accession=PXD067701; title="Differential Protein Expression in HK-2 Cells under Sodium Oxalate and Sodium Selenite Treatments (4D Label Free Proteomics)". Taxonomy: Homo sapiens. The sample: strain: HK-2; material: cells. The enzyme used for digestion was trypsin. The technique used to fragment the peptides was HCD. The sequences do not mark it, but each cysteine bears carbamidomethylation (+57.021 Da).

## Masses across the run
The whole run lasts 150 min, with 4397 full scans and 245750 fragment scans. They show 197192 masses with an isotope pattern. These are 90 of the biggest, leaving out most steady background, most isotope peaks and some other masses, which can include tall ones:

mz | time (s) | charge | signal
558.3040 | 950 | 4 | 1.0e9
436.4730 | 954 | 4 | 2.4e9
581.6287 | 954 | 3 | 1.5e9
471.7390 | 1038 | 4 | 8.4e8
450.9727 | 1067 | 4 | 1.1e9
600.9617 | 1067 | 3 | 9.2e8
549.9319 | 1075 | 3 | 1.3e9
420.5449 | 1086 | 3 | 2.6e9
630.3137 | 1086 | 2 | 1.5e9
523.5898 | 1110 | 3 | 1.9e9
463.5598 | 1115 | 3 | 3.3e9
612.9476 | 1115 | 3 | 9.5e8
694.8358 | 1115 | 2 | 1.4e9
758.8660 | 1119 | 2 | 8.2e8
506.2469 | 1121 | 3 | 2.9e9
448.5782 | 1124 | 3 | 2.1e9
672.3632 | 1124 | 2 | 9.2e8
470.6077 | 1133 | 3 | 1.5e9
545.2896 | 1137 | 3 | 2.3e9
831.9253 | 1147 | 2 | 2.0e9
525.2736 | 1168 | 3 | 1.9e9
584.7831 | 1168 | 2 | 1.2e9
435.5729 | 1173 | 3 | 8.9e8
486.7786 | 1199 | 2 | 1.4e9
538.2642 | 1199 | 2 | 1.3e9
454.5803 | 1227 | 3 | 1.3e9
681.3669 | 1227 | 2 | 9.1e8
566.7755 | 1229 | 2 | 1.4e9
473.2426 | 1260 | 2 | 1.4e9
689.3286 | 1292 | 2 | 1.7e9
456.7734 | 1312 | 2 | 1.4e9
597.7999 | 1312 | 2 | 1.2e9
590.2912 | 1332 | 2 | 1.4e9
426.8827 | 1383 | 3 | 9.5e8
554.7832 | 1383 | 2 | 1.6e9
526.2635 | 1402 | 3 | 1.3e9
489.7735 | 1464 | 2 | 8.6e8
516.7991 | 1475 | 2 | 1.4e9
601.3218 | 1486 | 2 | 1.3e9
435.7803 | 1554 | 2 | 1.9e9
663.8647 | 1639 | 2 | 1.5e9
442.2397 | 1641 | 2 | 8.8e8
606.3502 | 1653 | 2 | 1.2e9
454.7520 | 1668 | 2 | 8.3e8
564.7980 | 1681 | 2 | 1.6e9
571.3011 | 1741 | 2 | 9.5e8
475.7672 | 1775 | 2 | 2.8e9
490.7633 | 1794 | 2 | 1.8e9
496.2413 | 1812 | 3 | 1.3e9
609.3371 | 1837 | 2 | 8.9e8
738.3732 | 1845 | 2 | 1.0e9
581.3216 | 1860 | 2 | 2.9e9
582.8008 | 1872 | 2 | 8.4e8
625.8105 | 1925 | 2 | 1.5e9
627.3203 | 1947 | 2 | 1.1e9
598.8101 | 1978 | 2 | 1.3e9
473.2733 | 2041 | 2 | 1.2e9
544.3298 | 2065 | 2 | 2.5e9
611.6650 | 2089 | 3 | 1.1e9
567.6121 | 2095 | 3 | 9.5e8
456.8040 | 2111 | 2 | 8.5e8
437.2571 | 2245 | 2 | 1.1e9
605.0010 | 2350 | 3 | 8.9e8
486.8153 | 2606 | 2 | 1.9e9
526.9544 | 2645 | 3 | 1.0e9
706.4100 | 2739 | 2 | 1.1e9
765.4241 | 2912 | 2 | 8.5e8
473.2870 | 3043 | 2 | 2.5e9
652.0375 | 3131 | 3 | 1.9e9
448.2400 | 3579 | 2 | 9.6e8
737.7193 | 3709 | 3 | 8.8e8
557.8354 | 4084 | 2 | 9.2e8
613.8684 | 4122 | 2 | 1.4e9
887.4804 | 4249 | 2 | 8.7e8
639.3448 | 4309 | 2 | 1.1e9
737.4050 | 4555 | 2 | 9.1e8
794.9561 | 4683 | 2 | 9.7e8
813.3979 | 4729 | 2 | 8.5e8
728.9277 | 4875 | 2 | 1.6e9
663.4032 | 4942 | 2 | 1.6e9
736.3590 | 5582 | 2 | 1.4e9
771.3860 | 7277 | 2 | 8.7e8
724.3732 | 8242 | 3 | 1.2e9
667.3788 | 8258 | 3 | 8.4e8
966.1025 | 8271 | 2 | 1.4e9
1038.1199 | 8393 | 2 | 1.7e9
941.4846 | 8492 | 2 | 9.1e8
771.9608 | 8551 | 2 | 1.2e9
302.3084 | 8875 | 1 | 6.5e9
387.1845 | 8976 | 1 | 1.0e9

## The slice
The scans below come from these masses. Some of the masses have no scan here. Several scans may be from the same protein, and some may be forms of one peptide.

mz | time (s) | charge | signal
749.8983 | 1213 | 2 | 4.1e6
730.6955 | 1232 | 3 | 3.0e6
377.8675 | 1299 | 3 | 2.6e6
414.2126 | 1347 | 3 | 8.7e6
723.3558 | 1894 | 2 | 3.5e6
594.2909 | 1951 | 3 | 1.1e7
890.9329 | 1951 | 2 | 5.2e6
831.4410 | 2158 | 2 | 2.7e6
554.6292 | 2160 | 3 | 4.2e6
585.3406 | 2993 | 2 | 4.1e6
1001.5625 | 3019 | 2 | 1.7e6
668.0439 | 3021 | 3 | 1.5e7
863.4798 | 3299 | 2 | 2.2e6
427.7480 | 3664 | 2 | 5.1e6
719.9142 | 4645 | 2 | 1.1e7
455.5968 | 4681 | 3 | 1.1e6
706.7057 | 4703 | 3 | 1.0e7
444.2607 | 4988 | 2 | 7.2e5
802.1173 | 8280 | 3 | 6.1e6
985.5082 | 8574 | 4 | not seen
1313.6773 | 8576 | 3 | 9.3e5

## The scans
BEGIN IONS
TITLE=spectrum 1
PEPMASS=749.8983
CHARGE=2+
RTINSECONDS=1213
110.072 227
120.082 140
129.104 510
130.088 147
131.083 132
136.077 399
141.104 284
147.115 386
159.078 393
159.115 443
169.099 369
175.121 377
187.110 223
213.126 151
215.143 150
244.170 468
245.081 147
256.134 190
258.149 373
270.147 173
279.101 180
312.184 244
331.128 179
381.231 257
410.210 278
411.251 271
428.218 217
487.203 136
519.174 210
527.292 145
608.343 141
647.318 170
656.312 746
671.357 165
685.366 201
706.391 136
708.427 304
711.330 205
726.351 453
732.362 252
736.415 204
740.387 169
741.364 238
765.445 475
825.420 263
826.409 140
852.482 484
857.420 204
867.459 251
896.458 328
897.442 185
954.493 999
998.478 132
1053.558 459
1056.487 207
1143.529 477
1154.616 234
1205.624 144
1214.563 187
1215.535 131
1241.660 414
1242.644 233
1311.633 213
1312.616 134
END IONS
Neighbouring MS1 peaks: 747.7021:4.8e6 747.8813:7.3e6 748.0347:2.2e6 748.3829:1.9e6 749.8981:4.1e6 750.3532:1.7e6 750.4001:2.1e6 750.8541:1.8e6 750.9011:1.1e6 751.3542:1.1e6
What each peak is:
y_1	147.115
y_2	244.170
y_3	381.231
y_5	608.343
y_6	736.415
y_7	867.459
y_8	954.493
y_9	1053.558
y_10	1154.616
y_11	1241.660
y_13^2+	706.391
b_2	159.078
b_3	258.149
y_1-H2O	129.104
y_1-NH3	130.088
b_5-H2O	428.218
b_6-H2O	527.292
a_2	131.083
prec-NH3^2+	741.364
immonium H	110.072
Proposed peptide: SAVSTVSMQNIHPK [very strong, 99%]
Protein: Sodium/hydrogen exchanger 1 (SLC9A1, P19634)

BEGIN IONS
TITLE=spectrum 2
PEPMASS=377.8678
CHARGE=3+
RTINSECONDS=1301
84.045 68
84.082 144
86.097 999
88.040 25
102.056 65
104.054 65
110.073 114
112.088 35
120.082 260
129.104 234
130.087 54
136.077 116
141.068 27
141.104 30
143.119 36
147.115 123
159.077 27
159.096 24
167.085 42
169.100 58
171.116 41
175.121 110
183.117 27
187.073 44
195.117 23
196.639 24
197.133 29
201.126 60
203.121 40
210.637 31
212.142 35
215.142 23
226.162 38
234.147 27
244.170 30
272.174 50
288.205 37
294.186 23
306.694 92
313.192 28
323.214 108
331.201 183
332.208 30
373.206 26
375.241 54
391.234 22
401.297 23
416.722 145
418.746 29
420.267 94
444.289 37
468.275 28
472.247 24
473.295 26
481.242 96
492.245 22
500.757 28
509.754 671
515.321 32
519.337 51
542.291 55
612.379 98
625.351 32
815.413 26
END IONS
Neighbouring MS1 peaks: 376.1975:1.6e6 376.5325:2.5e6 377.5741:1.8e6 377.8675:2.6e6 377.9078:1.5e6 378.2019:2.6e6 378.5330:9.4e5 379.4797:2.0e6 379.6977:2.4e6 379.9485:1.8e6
What each peak is:
y_1	175.121
y_2	272.174
y_5^2+	373.206
y_6^2+	416.722
y_7^2+	481.242
y_8^2+	509.754
b_2	171.116
y_4-NH3	542.291
y_6-NH3	815.413
a_2	143.119
GE-CO internal	159.077
GE internal	187.073
immonium E-H2O	84.045
immonium L/I	86.097
immonium E	102.056
immonium M	104.054
immonium R-NH3	112.088
immonium W	159.096
Proposed peptide: LGESWMRPR [very strong, 99%]
Protein: Epidermal growth factor receptor kinase substrate 8-like protein 2 (EPS8L2, Q9H6S3)

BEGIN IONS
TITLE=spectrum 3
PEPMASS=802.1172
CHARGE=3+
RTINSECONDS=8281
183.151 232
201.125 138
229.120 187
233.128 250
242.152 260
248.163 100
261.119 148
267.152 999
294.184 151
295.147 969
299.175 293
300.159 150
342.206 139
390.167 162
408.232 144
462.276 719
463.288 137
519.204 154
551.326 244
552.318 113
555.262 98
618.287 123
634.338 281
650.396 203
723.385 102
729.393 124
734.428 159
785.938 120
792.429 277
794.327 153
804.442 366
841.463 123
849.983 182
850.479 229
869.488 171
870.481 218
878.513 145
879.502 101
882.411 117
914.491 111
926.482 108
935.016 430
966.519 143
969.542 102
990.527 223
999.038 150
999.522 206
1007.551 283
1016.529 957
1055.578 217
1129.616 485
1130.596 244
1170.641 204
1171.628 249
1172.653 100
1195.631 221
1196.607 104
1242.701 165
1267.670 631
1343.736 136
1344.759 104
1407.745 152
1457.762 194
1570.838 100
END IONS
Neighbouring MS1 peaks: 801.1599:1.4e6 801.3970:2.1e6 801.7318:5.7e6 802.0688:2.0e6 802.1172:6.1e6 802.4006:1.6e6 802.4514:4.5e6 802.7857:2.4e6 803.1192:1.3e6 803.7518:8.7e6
What each peak is:
y_2	294.184
y_4	462.276
y_7	804.442
y_9	1016.529
y_10	1129.616
y_11	1242.701
y_12	1343.736
y_13	1457.762
y_13^2+	729.393
y_14	1570.838
y_14^2+	785.938
y_15^2+	849.983
y_17^2+	935.016
y_18^2+	999.038
y_19^2+	1055.578
b_2	295.147
b_3	408.232
b_16^2+	914.491
y_15-NH3^2+	841.463
y_18-NH3^2+	990.527
a_2	267.152
LQ internal	242.152
LQG internal	299.175
y_15^2+ isotope	850.479
Proposed peptide: FFLQGIQLNTILPDARDPAFK [very strong, 99%]
Protein: Lysosome-associated membrane glycoprotein 1 (LAMP1, P11279)

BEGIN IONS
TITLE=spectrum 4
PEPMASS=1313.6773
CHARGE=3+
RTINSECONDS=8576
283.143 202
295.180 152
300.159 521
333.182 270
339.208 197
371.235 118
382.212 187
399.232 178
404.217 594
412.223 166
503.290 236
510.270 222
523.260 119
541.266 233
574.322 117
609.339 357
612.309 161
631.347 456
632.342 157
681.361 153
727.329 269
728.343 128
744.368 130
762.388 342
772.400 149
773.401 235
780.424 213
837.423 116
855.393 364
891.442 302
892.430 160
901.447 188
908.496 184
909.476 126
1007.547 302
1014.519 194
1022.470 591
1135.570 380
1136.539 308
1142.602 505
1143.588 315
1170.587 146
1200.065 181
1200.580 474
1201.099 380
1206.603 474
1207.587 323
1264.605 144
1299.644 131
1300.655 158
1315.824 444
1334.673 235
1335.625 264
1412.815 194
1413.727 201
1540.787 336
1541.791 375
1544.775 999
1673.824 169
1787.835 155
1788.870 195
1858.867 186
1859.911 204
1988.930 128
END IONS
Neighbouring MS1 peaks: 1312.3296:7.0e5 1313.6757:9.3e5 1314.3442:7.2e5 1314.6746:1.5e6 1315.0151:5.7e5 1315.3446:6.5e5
What each peak is:
y_3	333.182
y_4	404.217
y_5	503.290
y_6	574.322
y_7	631.347
y_8	762.388
y_10	1022.470
y_11	1135.570
y_12	1206.603
y_13	1334.673
y_15	1544.775
y_17	1787.835
y_18	1858.867
y_23^2+	1200.065
b_3	300.159
b_4	399.232
b_7	681.361
b_8	780.424
b_9	908.496
b_10	1007.547
b_12	1299.644
b_14	1540.787
y_8-H2O	744.368
b_9-NH3	891.442
PGQ internal	283.143
VPGQ internal	382.212
PSNL internal	412.223
PGQVQ internal	510.270
PSNLE internal	541.266
PGQVQV internal	609.339
b_12 isotope	1300.655
b_14 isotope	1541.791
Proposed peptide: AIDVPGQVQVYELQPSNLEADQPLQAIMEMGAVAADK [very strong, 99%]
Protein: BAG family molecular chaperone regulator 3 (BAG3, O95817)

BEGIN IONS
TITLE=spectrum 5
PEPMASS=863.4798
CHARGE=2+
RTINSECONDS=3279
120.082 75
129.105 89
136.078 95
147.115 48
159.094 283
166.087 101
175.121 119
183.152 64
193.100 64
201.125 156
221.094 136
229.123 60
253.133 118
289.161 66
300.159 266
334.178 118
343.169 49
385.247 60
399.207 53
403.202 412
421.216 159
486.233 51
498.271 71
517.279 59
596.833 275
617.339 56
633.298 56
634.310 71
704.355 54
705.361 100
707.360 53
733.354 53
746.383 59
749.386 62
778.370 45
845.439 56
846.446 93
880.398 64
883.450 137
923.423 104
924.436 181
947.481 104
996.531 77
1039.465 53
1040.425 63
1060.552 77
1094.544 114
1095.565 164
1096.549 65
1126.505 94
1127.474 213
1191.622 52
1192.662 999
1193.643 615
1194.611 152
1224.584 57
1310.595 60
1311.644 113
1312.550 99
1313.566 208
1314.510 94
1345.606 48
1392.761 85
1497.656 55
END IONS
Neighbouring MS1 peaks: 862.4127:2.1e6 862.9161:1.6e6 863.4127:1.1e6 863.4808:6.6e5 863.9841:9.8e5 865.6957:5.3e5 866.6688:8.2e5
What each peak is:
y_1	175.121
y_5	617.339
y_6	746.383
y_7	883.450
y_8	996.531
y_10	1192.662
y_10^2+	596.833
y_12	1392.761
b_2	221.094
b_3	334.178
b_4	421.216
b_4-H2O	403.202
a_2	193.100
immonium Y	136.078
Proposed peptide: GYISIPVIHEQNVTR [very strong, 99%]
Protein: BAG family molecular chaperone regulator 3 (BAG3, O95817)

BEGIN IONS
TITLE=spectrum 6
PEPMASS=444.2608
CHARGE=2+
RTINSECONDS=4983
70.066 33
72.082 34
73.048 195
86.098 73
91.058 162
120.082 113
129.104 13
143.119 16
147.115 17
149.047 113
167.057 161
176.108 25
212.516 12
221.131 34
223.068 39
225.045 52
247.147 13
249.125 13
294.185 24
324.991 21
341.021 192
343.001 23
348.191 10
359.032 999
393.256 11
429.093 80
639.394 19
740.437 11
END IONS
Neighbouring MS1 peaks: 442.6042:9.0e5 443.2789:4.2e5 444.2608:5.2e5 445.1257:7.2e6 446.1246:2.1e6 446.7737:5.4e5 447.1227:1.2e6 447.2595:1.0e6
What each peak is:
y_1	147.115
y_2	294.185
y_3	393.256
y_5	639.394
y_6	740.437
b_2	249.125
y_1-H2O	129.104
a_2	221.131
immonium V	72.082
immonium F	120.082
Proposed peptide: FTFVVFK [strong, 85%]
Protein: Carnitine O-palmitoyltransferase 1, liver isoform (CPT1A, P50416)

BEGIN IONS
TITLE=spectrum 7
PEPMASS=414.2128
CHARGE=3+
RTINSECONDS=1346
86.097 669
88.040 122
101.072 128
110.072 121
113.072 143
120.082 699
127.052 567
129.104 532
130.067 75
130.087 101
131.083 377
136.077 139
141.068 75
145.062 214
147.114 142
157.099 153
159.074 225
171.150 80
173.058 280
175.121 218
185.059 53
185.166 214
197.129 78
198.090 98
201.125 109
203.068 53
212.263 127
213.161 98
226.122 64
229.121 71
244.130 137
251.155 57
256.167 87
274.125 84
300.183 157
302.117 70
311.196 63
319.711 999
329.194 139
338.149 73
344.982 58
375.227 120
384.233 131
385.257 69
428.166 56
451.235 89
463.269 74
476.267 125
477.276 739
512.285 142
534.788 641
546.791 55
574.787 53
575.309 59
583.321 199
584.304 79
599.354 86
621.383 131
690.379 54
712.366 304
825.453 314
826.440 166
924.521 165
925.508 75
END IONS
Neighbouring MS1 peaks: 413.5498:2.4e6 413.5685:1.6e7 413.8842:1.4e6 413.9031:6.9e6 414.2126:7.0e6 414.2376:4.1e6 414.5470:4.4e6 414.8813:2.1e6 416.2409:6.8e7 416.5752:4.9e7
What each peak is:
y_1	175.121
y_3	385.257
y_5^2+	319.711
y_6^2+	384.233
y_7^2+	477.276
y_8^2+	534.788
b_2	173.058
y_5-NH3^2+	311.196
y_6-H2O^2+	375.227
a_2	145.062
immonium L/I	86.097
immonium D	88.040
Proposed peptide: GDDWEPRPLR [very strong, 99%]
Protein: BAG family molecular chaperone regulator 3 (BAG3, O95817)

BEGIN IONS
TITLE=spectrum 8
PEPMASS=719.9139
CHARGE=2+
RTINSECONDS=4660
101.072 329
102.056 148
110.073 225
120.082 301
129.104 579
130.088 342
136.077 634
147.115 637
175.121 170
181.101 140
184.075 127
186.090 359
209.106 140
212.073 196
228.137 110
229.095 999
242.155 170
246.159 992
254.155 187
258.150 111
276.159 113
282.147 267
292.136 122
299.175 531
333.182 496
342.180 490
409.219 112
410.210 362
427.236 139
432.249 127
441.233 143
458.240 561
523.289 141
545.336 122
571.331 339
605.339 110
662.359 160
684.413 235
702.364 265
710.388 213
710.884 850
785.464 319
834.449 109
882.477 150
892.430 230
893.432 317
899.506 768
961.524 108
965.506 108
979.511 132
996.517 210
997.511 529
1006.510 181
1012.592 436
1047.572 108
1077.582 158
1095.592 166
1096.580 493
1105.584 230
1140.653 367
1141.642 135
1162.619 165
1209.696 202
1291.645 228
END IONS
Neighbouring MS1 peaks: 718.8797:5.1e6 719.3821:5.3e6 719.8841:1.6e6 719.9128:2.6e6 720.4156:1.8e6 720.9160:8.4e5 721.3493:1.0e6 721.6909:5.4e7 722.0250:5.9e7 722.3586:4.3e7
What each peak is:
y_1	175.121
y_2	246.159
y_4	458.240
y_5	571.331
y_6	684.413
y_7	785.464
y_8	899.506
y_9	1012.592
y_10	1140.653
b_2	186.090
b_3	299.175
b_4	427.236
y_8-NH3	882.477
b_3-NH3	282.147
b_4-NH3	410.210
a_1	101.072
Proposed peptide: QGIQLNTILPDAR [very strong, 99%]
Protein: Lysosome-associated membrane glycoprotein 1 (LAMP1, P11279)

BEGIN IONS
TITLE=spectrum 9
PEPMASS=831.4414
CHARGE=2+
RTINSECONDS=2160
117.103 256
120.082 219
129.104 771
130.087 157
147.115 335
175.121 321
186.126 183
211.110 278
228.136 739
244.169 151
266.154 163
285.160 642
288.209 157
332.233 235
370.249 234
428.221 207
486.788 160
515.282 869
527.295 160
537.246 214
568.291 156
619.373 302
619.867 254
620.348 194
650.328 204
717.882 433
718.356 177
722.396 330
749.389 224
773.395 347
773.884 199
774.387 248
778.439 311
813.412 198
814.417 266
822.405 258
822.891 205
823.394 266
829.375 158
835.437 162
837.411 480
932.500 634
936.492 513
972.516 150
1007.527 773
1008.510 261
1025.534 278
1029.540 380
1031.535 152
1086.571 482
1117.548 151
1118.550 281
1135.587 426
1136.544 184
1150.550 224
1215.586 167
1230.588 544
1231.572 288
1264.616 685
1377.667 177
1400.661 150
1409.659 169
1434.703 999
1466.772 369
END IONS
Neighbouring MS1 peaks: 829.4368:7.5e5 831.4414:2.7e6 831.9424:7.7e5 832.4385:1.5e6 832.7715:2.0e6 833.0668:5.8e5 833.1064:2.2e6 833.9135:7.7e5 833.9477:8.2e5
What each peak is:
y_1	147.115
y_3	332.233
y_6	722.396
y_7	837.411
y_8	936.492
y_9	1007.527
y_10	1135.587
y_10^2+	568.291
y_11	1264.616
y_13^2+	717.882
b_2	228.136
b_3	285.160
b_5	527.295
y_1-H2O	129.104
y_1-NH3	130.087
y_10-NH3	1118.550
y_14-NH3^2+	773.395
b_2-NH3	211.110
b_14-H2O^2+	749.389
QGLE internal	428.221
immonium F	120.082
Proposed peptide: VQGLEQAVDNFEGKK [very strong, 99%]
Protein: BAG family molecular chaperone regulator 3 (BAG3, O95817)

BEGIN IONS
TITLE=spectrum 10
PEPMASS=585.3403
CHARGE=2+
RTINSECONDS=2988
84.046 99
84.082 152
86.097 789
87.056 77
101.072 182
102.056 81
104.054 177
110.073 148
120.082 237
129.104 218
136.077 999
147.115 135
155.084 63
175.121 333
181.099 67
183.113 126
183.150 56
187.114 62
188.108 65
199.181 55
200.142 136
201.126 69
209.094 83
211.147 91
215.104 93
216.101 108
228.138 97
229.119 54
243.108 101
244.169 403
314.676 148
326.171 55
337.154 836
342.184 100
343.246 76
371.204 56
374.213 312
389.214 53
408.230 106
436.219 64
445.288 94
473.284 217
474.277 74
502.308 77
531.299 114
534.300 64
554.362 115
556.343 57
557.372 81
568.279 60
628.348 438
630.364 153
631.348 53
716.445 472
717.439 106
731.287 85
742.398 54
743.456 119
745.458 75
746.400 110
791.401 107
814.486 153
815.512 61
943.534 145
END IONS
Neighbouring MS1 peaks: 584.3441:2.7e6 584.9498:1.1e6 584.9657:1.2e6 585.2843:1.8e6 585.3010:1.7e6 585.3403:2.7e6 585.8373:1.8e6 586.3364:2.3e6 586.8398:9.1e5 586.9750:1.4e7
What each peak is:
y_1	147.115
y_2	244.169
y_6	716.445
y_7	815.512
y_1-H2O	129.104
b_2-H2O	209.094
b_3-H2O	337.154
b_4-H2O	436.219
a_1	102.056
immonium E-H2O	84.046
immonium K-NH3	84.082
immonium L/I	86.097
immonium Q	101.072
immonium Y	136.077
Proposed peptide: EPQVPLYVPK [weak, 60%]
Protein: Epidermal growth factor receptor kinase substrate 8-like protein 2 (EPS8L2, Q9H6S3), if the peptide is right

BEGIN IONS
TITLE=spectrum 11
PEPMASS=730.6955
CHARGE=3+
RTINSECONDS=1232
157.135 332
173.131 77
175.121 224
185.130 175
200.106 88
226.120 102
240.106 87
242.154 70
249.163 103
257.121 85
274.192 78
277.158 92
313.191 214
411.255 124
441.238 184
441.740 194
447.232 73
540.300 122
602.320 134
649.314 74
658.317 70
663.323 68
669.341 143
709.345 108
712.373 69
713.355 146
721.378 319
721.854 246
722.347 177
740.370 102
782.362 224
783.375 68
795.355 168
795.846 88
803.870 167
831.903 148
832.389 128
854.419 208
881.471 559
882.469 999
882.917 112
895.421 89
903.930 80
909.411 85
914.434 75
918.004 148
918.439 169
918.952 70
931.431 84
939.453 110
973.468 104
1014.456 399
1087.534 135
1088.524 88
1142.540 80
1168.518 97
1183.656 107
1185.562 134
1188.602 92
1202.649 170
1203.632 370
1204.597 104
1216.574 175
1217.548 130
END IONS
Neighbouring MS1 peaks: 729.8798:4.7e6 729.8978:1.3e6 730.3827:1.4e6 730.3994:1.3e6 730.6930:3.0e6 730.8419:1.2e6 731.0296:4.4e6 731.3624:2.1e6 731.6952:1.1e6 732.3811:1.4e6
What each peak is:
y_1	175.121
y_2	274.192
y_3	411.255
y_4	540.300
y_5	669.341
y_6	740.370
y_7	854.419
y_8	1014.456
y_9	1185.562
y_13^2+	803.870
y_15^2+	903.930
y_16^2+	939.453
b_2	185.130
b_3	313.191
y_9-NH3	1168.518
y_13-NH3^2+	795.355
y_15-NH3^2+	895.421
a_2	157.135
Proposed peptide: ALQATVGNSYK[Carbamyl]CNAEEHVR [moderate, 80%]
Protein: Lysosome-associated membrane glycoprotein 1 (LAMP1, P11279), if the peptide is right

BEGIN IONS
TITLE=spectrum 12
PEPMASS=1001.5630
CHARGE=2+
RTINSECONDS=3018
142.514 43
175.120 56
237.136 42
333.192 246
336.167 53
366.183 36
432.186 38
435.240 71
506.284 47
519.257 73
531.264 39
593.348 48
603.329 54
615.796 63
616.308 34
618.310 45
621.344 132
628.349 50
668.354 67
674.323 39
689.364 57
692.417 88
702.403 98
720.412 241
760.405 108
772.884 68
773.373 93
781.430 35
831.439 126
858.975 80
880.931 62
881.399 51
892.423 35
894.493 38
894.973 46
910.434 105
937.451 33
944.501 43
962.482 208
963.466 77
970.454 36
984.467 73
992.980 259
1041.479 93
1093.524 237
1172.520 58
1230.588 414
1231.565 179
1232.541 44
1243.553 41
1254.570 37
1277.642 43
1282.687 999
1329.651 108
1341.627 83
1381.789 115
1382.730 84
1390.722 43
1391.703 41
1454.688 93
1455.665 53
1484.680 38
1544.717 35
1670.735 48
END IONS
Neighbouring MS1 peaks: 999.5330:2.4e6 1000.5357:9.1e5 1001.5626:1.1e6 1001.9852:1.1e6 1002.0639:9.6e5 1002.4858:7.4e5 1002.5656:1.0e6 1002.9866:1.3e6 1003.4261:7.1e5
What each peak is:
y_1	175.120
y_6	668.354
y_7	781.430
y_8	944.501
y_11	1282.687
y_12	1381.789
y_15^2+	858.975
y_16^2+	894.493
b_6	621.344
b_7	720.412
b_6-H2O	603.329
b_7-H2O	702.403
a_6	593.348
a_7	692.417
PTH internal	336.167
PTHV internal	435.240
Proposed peptide: ITAPTHVPLQYIGPNQPR [strong, 90%]
Protein: Serine--tRNA ligase, mitochondrial (SARS2, Q9NP81)
Probable second peptide in the scan: ELSESQVHMMAAAVADGTR, 2+, precursor 1001.99. Ions: y_3 333.192, y_5 519.257, y_7 689.364, y_8 760.405, b_7 773.373, y_9 831.439, b_8 910.434, y_10 962.482, b_9 1041.479, y_11 1093.524, b_10 1172.520, y_12 1230.588, b_11 1243.553, y_13 1329.651

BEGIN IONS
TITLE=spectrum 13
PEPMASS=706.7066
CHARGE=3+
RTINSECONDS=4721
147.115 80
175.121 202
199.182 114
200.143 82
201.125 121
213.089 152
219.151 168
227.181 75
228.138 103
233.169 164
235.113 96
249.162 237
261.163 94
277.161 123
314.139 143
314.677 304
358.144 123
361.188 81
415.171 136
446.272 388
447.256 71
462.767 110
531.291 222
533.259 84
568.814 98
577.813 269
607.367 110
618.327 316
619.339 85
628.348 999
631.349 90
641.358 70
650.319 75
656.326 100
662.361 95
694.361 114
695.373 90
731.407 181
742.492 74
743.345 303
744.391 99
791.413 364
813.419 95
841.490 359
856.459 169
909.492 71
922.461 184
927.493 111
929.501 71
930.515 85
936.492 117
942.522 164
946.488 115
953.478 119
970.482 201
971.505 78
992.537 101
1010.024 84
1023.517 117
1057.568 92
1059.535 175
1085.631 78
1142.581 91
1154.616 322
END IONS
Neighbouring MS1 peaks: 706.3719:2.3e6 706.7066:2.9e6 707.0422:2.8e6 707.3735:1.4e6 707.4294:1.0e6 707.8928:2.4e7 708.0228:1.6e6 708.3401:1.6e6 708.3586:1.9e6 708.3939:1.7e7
What each peak is:
y_1	175.121
y_4	446.272
y_6	618.327
y_7	731.407
y_9	946.488
y_18^2+	936.492
y_19^2+	1010.024
b_10	1059.535
b_13^2+	694.361
y_18-H2O^2+	927.493
b_11-H2O	1154.616
b_11-H2O^2+	577.813
a_2	219.151
Proposed peptide: VFGTSTHTLDISQLGDLGTR [moderate, 80%]
Protein: Protein EFR3 homolog A (EFR3A, Q14156), if the peptide is right

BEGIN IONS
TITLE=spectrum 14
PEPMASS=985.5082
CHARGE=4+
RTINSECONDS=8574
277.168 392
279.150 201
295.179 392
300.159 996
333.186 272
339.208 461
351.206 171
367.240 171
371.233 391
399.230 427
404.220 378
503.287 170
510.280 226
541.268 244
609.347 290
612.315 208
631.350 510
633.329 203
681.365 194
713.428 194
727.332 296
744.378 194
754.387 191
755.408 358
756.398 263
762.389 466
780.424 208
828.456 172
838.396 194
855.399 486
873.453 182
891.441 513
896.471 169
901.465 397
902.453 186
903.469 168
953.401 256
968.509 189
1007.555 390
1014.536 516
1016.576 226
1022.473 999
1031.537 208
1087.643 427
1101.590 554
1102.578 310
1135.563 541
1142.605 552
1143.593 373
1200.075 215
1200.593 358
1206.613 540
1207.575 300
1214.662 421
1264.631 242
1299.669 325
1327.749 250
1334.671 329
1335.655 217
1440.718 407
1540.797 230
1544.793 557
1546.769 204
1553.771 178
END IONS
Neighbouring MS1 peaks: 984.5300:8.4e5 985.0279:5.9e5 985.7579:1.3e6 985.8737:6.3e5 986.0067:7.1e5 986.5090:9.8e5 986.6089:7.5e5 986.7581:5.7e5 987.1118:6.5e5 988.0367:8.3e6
Same neutral mass as scan 4, at another charge and at about the same time. The peaks in common include scan 4's y_7, y_8, y_10, y_11, y_12, y_13, y_15 and y_23^2+.
What each peak is:
y_3	333.186
y_4	404.220
y_5	503.287
y_7	631.350
y_8	762.389
y_9	891.441
y_10	1022.473
y_11	1135.563
y_12	1206.613
y_13	1334.671
y_15	1544.793
y_23^2+	1200.075
b_3	300.159
b_4	399.230
b_7	681.365
b_8	780.424
b_10	1007.555
b_12	1299.669
b_14	1540.797
y_6-NH3^2+	279.150
y_8-H2O	744.378
a_4	371.233
LQP internal	339.208
PSNLE internal	541.268
Proposed peptide: AIDVPGQVQVYELQPSNLEADQPLQAIMEMGAVAADK [strong, 90%]
Protein: BAG family molecular chaperone regulator 3 (BAG3, O95817)

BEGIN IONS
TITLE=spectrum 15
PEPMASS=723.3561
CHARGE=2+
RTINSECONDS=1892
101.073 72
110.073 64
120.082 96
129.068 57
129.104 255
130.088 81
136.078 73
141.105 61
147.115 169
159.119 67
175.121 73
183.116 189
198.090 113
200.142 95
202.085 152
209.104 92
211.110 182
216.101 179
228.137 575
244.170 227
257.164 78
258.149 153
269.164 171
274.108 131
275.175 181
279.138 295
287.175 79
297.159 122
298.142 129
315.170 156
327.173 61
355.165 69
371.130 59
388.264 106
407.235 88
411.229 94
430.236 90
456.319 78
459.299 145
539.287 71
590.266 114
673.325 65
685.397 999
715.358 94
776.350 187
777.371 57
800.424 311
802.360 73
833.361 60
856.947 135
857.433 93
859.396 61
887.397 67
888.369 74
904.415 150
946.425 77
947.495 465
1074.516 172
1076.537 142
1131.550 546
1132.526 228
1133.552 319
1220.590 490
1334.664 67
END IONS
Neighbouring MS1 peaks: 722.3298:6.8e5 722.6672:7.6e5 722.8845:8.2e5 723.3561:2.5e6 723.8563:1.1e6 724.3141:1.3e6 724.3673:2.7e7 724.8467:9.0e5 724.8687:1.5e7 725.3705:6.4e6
What each peak is:
y_1	147.115
y_2	244.170
y_4	430.236
y_5	590.266
y_6	776.350
y_7	904.415
y_9	1074.516
y_10	1131.550
b_2	129.068
b_3	216.101
b_4	315.170
y_1-H2O	129.104
y_1-NH3	130.088
b_3-H2O	198.090
b_4-H2O	297.159
a_2	101.073
a_4	287.175
Proposed peptide: AGSVGGLQWCGEPK [very strong, 99%]
Protein: Mini-chromosome maintenance complex-binding protein (MCMBP, Q9BTE3)

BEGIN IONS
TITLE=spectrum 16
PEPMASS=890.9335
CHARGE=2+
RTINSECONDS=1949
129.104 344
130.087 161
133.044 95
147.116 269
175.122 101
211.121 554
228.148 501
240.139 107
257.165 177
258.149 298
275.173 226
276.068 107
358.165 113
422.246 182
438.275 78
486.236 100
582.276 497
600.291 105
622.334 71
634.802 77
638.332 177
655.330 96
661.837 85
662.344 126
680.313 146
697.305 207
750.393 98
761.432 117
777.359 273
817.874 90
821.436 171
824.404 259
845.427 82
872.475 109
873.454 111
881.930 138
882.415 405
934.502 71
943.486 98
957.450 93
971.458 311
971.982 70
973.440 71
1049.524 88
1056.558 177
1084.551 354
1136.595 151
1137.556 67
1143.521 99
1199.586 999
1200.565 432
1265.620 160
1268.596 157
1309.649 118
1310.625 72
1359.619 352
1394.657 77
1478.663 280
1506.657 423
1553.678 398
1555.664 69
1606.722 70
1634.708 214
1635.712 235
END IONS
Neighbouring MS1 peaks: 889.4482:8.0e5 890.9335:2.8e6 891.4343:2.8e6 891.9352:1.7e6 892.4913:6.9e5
What each peak is:
y_1	147.116
y_2	275.173
y_4	582.276
y_5	697.305
y_7	957.450
y_9	1143.521
y_13	1553.678
y_13^2+	777.359
b_2	228.148
b_4	422.246
b_6	638.332
b_8	824.404
b_9	971.458
b_9^2+	486.236
b_10	1084.551
b_11	1199.586
b_11^2+	600.291
b_12	1359.619
b_12^2+	680.313
b_13	1506.657
b_14	1634.708
b_14^2+	817.874
y_1-H2O	129.104
y_1-NH3	130.087
y_2-H2O	257.165
y_2-NH3	258.149
b_2-NH3	211.121
a_10	1056.558
prec-H2O^2+	881.930
prec-NH3^2+	882.415
DC internal	276.068
immonium C(cam)	133.044
b_14 isotope	1635.712
Proposed peptide: ARPPSEGEFIDCFQK [very strong, 99%]
Protein: Epidermal growth factor receptor kinase substrate 8-like protein 2 (EPS8L2, Q9H6S3)
Probable second peptide in the scan: VDATEESDLAQQYGVR, 2+, precursor 890.94. Ions: y_1 175.122, y_5 622.334, y_6 750.393, y_7 821.436, y_11 1265.620, y_12 1394.657

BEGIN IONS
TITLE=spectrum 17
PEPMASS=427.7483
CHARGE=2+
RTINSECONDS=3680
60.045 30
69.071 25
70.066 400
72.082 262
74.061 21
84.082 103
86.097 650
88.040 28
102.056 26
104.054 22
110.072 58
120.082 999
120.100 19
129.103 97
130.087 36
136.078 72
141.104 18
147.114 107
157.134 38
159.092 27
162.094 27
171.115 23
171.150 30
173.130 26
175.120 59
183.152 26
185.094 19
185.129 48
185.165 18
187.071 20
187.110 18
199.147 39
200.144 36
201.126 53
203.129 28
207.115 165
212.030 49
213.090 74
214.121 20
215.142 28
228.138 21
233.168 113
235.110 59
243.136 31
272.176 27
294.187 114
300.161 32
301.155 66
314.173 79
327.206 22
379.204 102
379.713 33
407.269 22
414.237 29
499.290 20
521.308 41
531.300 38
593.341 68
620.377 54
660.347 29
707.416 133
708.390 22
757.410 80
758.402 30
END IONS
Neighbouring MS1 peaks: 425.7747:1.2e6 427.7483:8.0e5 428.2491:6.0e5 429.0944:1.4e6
What each peak is:
y_1	147.114
y_2	294.187
y_3	407.269
y_4	521.308
y_5	620.377
y_6	707.416
b_2	235.110
y_1-H2O	129.103
y_1-NH3	130.087
a_2	207.115
SV internal	187.110
VN internal	214.121
NI internal	228.138
SVN internal	301.155
VNI internal	327.206
SVNI internal	414.237
immonium S	60.045
immonium V	72.082
immonium K-NH3	84.082
immonium L/I	86.097
immonium F	120.082
Proposed peptide: FSVNIFK [strong, 90%]
Protein: Lysosome-associated membrane glycoprotein 1 (LAMP1, P11279)

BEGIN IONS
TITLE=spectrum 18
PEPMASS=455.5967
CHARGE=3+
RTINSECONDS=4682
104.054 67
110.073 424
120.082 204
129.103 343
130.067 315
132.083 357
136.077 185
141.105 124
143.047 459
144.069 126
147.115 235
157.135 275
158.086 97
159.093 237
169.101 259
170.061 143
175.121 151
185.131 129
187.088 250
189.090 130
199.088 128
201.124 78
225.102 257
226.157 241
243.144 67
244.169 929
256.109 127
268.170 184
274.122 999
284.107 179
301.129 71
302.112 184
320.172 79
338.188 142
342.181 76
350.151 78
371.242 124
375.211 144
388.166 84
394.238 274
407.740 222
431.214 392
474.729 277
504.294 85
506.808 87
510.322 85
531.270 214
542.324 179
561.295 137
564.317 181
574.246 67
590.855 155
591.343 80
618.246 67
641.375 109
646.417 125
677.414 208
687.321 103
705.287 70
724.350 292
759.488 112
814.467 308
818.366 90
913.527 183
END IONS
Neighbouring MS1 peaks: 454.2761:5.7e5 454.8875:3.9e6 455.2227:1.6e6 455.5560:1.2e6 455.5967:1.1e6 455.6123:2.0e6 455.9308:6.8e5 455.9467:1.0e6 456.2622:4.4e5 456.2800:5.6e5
What each peak is:
y_1	175.121
y_3	371.242
y_6	759.488
y_8^2+	510.322
a_2	189.090
immonium F	120.082
Proposed peptide: DTEFILFKPVR [strong, 90%]
Protein: Conserved oligomeric Golgi complex subunit 3 (COG3, Q96JB2)

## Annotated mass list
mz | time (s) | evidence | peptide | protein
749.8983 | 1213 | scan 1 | SAVSTVSMQNIHPK | SLC9A1
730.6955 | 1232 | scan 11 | ALQATVGNSYK[Carbamyl]CNAEEHVR (uncertain) | LAMP1, if the peptide is right
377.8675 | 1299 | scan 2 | LGESWMRPR | EPS8L2
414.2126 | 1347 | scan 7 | GDDWEPRPLR | BAG3
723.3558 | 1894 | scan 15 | AGSVGGLQWCGEPK | MCMBP
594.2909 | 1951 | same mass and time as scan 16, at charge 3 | ARPPSEGEFIDCFQK | EPS8L2
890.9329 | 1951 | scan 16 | ARPPSEGEFIDCFQK | EPS8L2
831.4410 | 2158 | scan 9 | VQGLEQAVDNFEGKK | BAG3
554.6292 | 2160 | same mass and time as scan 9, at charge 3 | VQGLEQAVDNFEGKK | BAG3
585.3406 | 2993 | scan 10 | EPQVPLYVPK (uncertain) | EPS8L2, if the peptide is right
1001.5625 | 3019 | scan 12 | ITAPTHVPLQYIGPNQPR | SARS2
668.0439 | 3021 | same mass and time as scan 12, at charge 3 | ITAPTHVPLQYIGPNQPR | SARS2
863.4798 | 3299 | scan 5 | GYISIPVIHEQNVTR | BAG3
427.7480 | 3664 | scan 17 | FSVNIFK | LAMP1
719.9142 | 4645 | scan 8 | QGIQLNTILPDAR | LAMP1
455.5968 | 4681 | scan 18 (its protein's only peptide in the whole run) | DTEFILFKPVR | COG3 (rests on one peptide)
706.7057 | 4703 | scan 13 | VFGTSTHTLDISQLGDLGTR (uncertain) | EFR3A, if the peptide is right
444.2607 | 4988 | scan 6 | FTFVVFK | CPT1A
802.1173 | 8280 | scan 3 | FFLQGIQLNTILPDARDPAFK | LAMP1
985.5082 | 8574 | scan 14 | AIDVPGQVQVYELQPSNLEADQPLQAIMEMGAVAADK | BAG3
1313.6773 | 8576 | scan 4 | AIDVPGQVQVYELQPSNLEADQPLQAIMEMGAVAADK | BAG3

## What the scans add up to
- Scans 2 and 16: 2 peptides of Epidermal growth factor receptor kinase substrate 8-like protein 2 (EPS8L2, Q9H6S3). These scans cover residues 306-320 and 395-403 of its 715 residues. Scan 10 may belong here too.
- Scans 3, 8 and 17: 3 peptides of Lysosome-associated membrane glycoprotein 1 (LAMP1, P11279). These scans cover residues 299-319 and 350-356 of its 417 residues. Scan 11 may belong here too.
- Scans 4, 5, 7, 9 and 14: 4 peptides of BAG family molecular chaperone regulator 3 (BAG3, O95817). These scans cover residues 204-218, 252-261, 432-446 and 498-534 of its 575 residues.